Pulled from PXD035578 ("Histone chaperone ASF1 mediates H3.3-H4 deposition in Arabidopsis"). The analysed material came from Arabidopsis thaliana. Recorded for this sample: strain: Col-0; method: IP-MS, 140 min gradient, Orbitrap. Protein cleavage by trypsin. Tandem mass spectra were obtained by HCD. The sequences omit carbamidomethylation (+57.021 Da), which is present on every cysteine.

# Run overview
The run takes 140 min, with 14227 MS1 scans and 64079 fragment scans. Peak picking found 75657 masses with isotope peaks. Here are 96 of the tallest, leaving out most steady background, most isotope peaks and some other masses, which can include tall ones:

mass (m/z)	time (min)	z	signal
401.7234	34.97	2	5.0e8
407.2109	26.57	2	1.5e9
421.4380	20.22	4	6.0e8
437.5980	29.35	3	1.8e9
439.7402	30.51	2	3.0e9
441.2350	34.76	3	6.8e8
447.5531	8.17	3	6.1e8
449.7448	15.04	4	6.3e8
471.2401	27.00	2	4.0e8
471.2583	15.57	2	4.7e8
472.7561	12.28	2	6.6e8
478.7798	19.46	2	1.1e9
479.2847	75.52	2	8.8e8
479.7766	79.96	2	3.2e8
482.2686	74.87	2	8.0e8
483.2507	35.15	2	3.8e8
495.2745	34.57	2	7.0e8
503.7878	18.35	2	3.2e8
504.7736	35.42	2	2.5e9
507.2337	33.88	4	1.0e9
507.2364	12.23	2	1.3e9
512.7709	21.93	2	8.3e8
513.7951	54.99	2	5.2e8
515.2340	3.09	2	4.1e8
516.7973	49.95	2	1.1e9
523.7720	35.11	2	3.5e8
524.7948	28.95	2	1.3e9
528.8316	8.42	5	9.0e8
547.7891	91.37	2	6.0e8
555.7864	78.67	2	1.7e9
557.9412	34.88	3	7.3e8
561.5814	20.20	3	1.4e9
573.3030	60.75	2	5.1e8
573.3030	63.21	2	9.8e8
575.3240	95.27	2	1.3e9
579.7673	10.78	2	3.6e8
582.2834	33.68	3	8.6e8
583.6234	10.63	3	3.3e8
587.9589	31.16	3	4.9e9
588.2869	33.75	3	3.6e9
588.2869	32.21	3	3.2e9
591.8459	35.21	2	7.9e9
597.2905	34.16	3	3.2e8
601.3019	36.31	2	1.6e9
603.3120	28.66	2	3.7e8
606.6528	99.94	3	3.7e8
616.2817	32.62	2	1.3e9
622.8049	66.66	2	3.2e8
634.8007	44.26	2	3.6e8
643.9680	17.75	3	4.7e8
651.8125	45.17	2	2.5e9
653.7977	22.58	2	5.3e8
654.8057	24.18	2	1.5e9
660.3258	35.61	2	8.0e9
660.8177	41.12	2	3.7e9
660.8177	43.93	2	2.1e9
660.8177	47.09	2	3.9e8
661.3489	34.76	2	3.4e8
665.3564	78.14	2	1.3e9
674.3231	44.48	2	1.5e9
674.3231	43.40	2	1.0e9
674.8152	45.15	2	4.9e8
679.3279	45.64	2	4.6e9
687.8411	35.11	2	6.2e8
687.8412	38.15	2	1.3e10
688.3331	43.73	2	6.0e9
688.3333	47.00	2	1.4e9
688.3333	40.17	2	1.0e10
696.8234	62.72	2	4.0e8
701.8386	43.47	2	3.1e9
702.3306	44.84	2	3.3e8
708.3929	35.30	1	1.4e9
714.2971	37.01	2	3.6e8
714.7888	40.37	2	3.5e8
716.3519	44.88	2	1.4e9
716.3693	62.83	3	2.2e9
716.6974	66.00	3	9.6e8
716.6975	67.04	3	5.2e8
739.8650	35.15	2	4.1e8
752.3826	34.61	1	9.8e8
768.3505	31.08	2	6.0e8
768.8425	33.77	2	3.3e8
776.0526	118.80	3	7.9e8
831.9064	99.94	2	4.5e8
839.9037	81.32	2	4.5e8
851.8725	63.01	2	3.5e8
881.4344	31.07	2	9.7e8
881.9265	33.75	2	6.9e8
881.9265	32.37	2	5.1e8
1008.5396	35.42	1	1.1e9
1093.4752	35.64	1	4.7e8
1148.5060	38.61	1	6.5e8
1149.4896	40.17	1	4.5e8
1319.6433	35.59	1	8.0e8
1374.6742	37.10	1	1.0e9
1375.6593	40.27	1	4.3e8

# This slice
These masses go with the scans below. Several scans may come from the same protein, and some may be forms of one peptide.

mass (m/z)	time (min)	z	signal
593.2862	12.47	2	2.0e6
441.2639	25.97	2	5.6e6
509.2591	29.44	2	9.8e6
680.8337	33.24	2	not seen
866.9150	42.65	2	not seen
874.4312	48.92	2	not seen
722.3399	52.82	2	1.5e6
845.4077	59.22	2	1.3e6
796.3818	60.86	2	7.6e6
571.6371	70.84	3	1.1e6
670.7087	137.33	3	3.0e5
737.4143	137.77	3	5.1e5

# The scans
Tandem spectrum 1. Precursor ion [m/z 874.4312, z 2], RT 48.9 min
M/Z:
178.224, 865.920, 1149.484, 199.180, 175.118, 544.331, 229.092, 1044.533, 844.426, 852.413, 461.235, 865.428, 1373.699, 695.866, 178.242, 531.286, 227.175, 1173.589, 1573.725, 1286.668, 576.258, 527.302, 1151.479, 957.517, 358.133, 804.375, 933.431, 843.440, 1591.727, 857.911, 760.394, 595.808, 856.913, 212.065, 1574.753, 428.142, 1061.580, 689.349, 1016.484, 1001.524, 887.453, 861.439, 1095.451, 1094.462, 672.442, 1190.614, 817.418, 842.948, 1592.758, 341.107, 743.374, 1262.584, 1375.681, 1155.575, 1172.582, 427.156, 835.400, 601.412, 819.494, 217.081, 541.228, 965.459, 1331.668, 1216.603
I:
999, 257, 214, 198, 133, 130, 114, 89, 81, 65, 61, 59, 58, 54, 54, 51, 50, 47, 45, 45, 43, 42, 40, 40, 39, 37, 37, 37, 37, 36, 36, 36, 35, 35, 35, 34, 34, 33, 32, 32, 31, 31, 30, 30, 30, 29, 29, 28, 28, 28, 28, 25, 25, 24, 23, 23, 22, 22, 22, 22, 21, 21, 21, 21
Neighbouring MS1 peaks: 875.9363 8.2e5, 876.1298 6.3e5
Fragment ions:
175.118  y1
544.331  y4
760.394  y6
861.439  y7
1061.580  y9
531.286  y9++
1190.614  y10
595.808  y10++
695.866  y12++
817.418  y14++
229.092  b2
358.133  b3
1573.725  b14
527.302  y4-NH3
743.374  y6-NH3
843.440  y7-H2O
844.426  y7-NH3
957.517  y8-NH3
1044.533  y9-NH3
1172.582  y10-H2O
1173.589  y10-NH3
1286.668  y11-NH3
1373.699  y12-NH3
212.065  b2-NH3
341.107  b3-NH3
427.156  b4-H2O
428.142  b4-NH3
541.228  b5-NH3
865.428  parent-H2O++
865.920  parent-NH3++
217.081  int ES
Suggested sequence: NNESLESLTTDNVRR
Reliability: 99%

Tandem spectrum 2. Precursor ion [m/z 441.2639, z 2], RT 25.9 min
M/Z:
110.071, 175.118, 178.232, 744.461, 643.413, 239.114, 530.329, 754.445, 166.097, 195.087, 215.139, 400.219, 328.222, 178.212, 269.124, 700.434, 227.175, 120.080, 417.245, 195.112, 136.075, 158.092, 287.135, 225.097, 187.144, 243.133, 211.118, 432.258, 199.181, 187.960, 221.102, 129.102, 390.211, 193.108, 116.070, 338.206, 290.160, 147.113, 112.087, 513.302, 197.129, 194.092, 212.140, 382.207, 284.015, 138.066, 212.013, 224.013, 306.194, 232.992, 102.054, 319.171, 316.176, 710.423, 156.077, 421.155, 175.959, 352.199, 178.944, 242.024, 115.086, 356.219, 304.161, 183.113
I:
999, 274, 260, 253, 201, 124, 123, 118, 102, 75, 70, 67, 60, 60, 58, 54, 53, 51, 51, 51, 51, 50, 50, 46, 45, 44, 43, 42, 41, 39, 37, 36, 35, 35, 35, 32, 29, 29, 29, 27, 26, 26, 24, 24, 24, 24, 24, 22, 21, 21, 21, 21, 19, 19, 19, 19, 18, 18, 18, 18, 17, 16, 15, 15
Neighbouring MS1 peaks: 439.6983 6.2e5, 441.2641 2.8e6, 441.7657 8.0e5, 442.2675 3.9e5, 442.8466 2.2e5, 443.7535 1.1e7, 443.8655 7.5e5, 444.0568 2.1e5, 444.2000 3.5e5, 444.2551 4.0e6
Fragment ions:
175.118  y1
304.161  y2
417.245  y3
530.329  y4
643.413  y5
744.461  y6
239.114  b2
352.199  b3
158.092  y1-NH3
287.135  y2-NH3
400.219  y3-NH3
513.302  y4-NH3
221.102  b2-H2O
211.118  a2
432.258  parent-H2O++
187.144  int TI-CO
197.129  int TI-H2O
199.181  int IL-CO
215.139  int TI
227.175  int IL
243.133  int LE
328.222  int TIL
338.206  int LLE-H2O
356.219  int LLE
102.054  immonium E
110.071  immonium H
112.087  immonium R-NH3
Suggested sequence: HTILLER
Reliability: 99%

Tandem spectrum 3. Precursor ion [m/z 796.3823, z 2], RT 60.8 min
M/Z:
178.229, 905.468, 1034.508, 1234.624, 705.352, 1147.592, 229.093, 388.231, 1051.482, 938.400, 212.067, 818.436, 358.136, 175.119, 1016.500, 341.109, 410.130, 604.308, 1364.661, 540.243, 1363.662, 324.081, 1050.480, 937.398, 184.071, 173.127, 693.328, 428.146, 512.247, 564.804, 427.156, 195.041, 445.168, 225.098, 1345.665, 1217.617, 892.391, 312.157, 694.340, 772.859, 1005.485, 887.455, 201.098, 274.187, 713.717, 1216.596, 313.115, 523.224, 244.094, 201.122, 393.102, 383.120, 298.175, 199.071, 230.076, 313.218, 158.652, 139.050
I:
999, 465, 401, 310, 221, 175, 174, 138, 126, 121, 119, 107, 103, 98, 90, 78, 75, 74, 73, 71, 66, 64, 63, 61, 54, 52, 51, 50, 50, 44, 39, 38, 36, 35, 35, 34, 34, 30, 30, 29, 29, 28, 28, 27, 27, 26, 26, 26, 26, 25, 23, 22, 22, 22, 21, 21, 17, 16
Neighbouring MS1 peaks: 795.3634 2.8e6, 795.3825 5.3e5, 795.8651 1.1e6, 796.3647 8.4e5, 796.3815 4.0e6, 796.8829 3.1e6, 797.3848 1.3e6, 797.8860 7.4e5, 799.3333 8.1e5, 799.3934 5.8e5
Against scan 1, the neutral mass is about 156.10 Da lighter. The peaks in common include scan 1's b2, b3 and y1. Moved by the same mass: that scan's y4 to 388.231 (y3 here), y6 to 604.308 (y5 here), y7 to 705.352 (y6 here), y9 to 905.468 (y8 here), y10 to 1034.508 (y9 here).
Fragment ions:
175.119  y1
274.187  y2
388.231  y3
604.308  y5
705.352  y6
818.436  y7
905.468  y8
1034.508  y9
1147.592  y10
1234.624  y11
1363.662  y12
229.093  b2
358.136  b3
445.168  b4
887.455  y8-H2O
1016.500  y9-H2O
1345.665  y12-H2O
212.067  b2-NH3
341.109  b3-NH3
427.156  b4-H2O
428.146  b4-NH3
540.243  b5-H2O
201.098  a2
173.127  int SL-CO
201.122  int SL
230.076  int DN
244.094  int NE
1364.661  y12 iso1
Suggested sequence: NNESLESLTTDNVR
Reliability: 99%

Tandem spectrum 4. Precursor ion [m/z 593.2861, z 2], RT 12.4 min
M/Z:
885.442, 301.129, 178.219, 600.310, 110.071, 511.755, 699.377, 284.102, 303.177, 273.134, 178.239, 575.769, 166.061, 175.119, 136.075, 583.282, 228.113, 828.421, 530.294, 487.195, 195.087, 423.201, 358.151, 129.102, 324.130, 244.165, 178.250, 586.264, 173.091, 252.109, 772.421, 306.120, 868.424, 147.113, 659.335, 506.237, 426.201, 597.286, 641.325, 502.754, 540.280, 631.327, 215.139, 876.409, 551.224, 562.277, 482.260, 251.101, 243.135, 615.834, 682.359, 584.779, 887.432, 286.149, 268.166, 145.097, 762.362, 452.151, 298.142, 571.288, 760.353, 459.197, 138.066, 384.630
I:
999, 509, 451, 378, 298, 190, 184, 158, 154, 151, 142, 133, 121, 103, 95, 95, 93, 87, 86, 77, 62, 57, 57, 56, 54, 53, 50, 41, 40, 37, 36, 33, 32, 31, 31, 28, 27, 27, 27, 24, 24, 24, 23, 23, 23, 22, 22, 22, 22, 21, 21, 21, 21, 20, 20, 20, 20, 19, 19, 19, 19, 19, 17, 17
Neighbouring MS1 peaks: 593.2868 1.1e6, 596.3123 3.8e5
Fragment ions:
175.119  y1
303.177  y2
600.310  y5
699.377  y6
828.421  y7
885.442  y8
511.755  y9++
301.129  b2
358.151  b3
487.195  b4
586.264  b5
286.149  y2-NH3
583.282  y5-NH3
868.424  y8-NH3
502.754  y9-H2O++
273.134  a2
459.197  a4
584.779  parent-NH3++
195.087  int HG
268.166  int VPA
298.142  int PAE
306.120  int HGE-H2O
324.130  int HGE
423.201  int HGEV
426.201  int PAEQ
110.071  immonium H
136.075  immonium Y
Suggested sequence: YHGEVPAEQR
Reliability: 99%

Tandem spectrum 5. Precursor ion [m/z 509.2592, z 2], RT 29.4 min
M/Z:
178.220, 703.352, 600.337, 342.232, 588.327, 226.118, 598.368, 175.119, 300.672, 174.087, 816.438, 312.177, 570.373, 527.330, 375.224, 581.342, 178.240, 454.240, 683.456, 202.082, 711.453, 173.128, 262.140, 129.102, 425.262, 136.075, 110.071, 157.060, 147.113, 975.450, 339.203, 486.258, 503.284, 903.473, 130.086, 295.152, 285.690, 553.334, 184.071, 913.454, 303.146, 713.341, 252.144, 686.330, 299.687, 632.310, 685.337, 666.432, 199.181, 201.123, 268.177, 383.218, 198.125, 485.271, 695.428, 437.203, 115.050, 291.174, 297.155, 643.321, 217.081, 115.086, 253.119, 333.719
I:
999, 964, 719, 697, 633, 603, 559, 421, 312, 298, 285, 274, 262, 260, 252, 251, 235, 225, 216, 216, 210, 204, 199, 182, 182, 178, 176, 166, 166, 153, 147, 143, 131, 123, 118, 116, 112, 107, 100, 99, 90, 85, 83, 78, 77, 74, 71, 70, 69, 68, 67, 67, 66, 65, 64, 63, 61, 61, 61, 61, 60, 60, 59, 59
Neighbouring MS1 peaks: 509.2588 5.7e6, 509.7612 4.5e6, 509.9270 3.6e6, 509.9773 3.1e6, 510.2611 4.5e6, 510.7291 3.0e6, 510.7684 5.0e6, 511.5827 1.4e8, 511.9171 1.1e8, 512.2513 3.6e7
Fragment ions:
175.119  y1
312.177  y2
425.262  y3
588.327  y4
703.352  y5
816.438  y6
903.473  y7
202.082  b2
295.152  y2-NH3
685.337  y5-H2O
686.330  y5-NH3
184.071  b2-H2O
297.155  b3-H2O
174.087  a2
110.071  immonium H
136.075  immonium Y
Suggested sequence: NSIDYLHR
Reliability: 99%

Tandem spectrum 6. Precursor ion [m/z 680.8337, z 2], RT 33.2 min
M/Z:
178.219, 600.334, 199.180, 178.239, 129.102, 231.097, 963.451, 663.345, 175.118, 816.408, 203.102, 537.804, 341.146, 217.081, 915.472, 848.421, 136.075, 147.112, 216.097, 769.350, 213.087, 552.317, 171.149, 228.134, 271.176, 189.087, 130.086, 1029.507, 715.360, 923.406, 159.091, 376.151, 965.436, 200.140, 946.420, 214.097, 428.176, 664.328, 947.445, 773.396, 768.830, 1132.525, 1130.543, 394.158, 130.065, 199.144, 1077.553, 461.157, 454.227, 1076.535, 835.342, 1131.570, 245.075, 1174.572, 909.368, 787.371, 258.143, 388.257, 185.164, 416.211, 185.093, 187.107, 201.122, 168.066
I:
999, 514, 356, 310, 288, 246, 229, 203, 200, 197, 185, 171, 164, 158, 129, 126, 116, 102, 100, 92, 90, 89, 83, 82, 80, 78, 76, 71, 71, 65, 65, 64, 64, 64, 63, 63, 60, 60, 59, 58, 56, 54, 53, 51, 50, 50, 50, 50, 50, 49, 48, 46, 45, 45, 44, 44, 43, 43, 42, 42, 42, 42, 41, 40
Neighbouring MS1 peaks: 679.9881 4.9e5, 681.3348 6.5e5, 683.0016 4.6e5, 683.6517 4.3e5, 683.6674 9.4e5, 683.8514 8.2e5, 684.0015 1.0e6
Fragment ions:
147.112  y1
388.257  y3
600.334  y5
715.360  y6
816.408  y7
915.472  y8
231.097  b2
129.102  y1-H2O
130.086  y1-NH3
213.087  b2-H2O
428.176  b4-H2O
203.102  a2
341.146  int PDQ
416.211  int TNVT
454.227  int PDQL
Suggested sequence: TETNVTDPDQLK
Reliability: 99%

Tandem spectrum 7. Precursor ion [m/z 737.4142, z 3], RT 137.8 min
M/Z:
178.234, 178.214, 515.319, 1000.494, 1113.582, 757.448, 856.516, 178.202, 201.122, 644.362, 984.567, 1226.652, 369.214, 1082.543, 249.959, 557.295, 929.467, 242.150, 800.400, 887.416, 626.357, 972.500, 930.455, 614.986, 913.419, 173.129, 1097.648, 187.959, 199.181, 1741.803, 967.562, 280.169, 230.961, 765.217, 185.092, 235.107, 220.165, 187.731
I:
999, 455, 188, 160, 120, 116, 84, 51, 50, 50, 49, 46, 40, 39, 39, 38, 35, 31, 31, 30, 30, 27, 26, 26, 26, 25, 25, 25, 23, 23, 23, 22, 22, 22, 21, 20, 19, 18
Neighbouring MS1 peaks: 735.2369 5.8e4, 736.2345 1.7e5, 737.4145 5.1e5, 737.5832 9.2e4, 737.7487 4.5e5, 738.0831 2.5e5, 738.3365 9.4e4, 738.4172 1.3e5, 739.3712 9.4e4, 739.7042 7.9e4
Fragment ions:
515.319  y5
644.362  y6
757.448  y7
856.516  y8
984.567  y9
1097.648  y10
201.122  b2
929.467  b9
1000.494  b10
1113.582  b11
557.295  b11++
1226.652  b12
626.357  y6-H2O
967.562  y9-NH3
173.129  a2
972.500  a10
369.214  int PSLA
Suggested sequence: LSGGEDKLEALLQVLEPSLAK
Reliability: 99%

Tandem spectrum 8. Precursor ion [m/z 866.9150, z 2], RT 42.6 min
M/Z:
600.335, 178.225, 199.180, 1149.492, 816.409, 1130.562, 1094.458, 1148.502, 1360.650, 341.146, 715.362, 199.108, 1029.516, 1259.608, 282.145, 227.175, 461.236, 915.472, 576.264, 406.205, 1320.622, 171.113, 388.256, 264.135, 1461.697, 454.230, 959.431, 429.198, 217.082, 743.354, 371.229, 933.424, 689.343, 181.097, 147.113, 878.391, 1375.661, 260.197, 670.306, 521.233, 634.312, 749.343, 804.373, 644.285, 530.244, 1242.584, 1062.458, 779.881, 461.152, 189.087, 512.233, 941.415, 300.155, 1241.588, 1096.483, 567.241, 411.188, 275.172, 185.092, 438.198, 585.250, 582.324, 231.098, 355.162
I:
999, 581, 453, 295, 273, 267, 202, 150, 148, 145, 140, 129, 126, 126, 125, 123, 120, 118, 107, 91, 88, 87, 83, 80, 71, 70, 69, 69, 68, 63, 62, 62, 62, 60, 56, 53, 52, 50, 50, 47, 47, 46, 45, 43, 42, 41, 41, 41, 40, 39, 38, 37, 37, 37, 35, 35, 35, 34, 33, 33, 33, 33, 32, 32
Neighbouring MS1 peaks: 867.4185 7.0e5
Compared with scan 6, the neutral mass is about 372.16 Da heavier. Recurring here: that scan's y1, y3, y5, y6, y7 and y8.
Fragment ions:
147.113  y1
260.197  y2
388.256  y3
600.335  y5
715.362  y6
816.409  y7
915.472  y8
1029.516  y9
1130.562  y10
1259.608  y11
1360.650  y12
1461.697  y13
779.881  y14++
371.229  y3-NH3
582.324  y5-H2O
1241.588  y11-H2O
1242.584  y11-NH3
355.162  b4-H2O
585.250  b6-H2O
282.145  int PTT-H2O
300.155  int PTT
341.146  int PDQ
429.198  int PTTE
454.230  int PDQL
530.244  int PTTET
644.285  int PTTETN
Suggested sequence: SSPTTETNVTDPDQLK
Reliability: 99%

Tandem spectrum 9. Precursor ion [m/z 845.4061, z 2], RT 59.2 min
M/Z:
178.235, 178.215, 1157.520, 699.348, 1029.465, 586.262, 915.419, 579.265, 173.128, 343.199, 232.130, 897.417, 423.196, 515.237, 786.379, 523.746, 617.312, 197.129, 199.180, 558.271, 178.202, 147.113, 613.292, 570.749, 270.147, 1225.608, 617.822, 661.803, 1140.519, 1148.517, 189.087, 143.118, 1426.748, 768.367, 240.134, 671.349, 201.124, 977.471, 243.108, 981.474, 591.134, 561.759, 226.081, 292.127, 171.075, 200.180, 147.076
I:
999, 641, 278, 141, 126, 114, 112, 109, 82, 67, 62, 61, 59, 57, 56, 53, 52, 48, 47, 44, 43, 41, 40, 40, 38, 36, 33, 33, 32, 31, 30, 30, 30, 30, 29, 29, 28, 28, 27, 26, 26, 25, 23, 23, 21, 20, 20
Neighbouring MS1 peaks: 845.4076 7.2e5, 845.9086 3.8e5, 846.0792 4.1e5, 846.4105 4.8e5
Fragment ions:
232.130  y2
423.196  b4
586.262  b5
699.348  b6
786.379  b7
915.419  b8
1029.465  b9
515.237  b9++
1157.520  b10
579.265  b10++
768.367  b7-H2O
897.417  b8-H2O
570.749  b10-NH3++
143.118  a2
558.271  a5
671.349  a6
Suggested sequence: AVDHYLSENQISTVN
Reliability: 99%

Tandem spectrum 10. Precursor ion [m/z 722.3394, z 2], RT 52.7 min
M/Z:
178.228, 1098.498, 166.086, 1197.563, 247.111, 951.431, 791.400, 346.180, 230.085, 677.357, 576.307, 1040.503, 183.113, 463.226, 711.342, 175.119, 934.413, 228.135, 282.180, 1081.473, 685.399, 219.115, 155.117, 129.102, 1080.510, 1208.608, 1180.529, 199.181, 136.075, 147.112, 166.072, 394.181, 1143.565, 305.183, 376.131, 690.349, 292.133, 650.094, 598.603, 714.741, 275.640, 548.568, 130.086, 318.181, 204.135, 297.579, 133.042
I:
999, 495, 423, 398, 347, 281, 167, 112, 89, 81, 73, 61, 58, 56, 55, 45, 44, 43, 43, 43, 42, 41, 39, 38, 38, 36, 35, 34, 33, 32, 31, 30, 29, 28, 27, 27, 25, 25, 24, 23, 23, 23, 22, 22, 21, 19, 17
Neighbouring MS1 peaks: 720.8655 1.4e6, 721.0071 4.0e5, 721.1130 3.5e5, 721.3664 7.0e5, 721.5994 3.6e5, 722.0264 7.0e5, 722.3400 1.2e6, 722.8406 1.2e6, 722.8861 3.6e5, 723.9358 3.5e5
Fragment ions:
175.119  y1
463.226  y4
576.307  y5
677.357  y6
791.400  y7
951.431  y8
1098.498  y9
1197.563  y10
247.111  b2
346.180  b3
1081.473  y9-NH3
183.113  b2-CH4SO
282.180  b3-CH4SO
219.115  a2
318.181  a3
228.135  int LN
376.131  int CNT
394.181  int M[Oxidation]VF
133.042  immonium C(cam)
Suggested sequence: VM[Oxidation]VFCNTLNSSR
Reliability: 99%

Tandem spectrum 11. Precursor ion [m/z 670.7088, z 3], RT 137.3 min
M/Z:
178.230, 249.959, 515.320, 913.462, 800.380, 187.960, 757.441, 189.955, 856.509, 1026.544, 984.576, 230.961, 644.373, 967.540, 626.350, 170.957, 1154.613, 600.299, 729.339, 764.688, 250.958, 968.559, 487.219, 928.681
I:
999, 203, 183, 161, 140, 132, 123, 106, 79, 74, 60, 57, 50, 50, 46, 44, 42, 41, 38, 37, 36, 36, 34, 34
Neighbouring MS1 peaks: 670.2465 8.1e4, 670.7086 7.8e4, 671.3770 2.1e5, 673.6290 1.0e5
Compared with scan 7, this peptide measures about 200.12 Da lighter. Shared peaks include that scan's y5, y6, y7, y8 and y9. Moved by the same mass: scan 7's b9 to 729.339 (b7 here), b10 to 800.380 (b8 here), b11 to 913.462 (b9 here), b12 to 1026.544 (b10 here).
Fragment ions:
515.320  y5
644.373  y6
757.441  y7
856.509  y8
984.576  y9
487.219  b5
600.299  b6
729.339  b7
800.380  b8
913.462  b9
1026.544  b10
1154.613  b11
626.350  y6-H2O
967.540  y9-NH3
Suggested sequence: GGEDKLEALLQVLEPSLAK
Reliability: 99%

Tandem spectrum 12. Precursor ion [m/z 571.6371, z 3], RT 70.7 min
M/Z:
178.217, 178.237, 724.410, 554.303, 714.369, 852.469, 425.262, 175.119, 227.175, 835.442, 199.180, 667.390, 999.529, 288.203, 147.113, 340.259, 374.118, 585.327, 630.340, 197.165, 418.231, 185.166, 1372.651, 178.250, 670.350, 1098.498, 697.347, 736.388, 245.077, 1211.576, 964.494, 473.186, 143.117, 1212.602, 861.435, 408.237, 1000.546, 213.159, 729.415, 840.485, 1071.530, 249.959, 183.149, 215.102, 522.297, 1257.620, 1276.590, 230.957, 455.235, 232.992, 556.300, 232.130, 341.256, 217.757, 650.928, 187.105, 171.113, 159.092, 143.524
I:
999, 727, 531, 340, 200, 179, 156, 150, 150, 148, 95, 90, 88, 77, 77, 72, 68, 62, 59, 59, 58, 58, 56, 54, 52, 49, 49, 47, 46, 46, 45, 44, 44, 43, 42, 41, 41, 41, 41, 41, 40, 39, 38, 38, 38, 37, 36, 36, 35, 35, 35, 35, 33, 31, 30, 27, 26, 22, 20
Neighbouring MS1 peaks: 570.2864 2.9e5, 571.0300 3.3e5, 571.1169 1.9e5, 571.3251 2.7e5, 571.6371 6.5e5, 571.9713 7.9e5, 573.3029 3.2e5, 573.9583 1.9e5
Fragment ions:
175.119  y1
288.203  y2
425.262  y3
554.303  y4
667.390  y5
724.410  y6
852.469  y7
999.529  y8
1257.620  y10
1372.651  y11
341.256  b3
585.327  b5
714.369  b6
861.435  b7
408.237  y3-NH3
835.442  y7-NH3
697.347  b6-NH3
374.118  int DEE
473.186  int VDEE
Suggested sequence: KLVDEEFQGIEHLR
Reliability: 99%

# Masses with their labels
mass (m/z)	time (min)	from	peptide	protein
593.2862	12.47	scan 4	YHGEVPAEQR	RH39
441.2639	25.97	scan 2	HTILLER	RH39
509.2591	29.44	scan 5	NSIDYLHR	RH39
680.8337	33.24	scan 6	TETNVTDPDQLK	RH39
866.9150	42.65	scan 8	SSPTTETNVTDPDQLK	RH39
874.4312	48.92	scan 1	NNESLESLTTDNVRR	RH39
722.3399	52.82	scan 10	VM[Oxidation]VFCNTLNSSR	RH39
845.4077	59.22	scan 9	AVDHYLSENQISTVN	RH39
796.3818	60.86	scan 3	NNESLESLTTDNVR	RH39
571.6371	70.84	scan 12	KLVDEEFQGIEHLR	RH39
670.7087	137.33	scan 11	GGEDKLEALLQVLEPSLAK	RH39
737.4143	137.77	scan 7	LSGGEDKLEALLQVLEPSLAK	RH39

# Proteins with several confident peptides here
- Scans 1, 2, 3, 4, 5, 6, 7, 8, 9, 10, 11 and 12: 12 peptides of DEAD-box ATP-dependent RNA helicase 39 (RH39, Q56X76). These scans cover residues 52-74, 318-331, 349-369, 373-409, 451-458 and 492-506 of its 621 residues.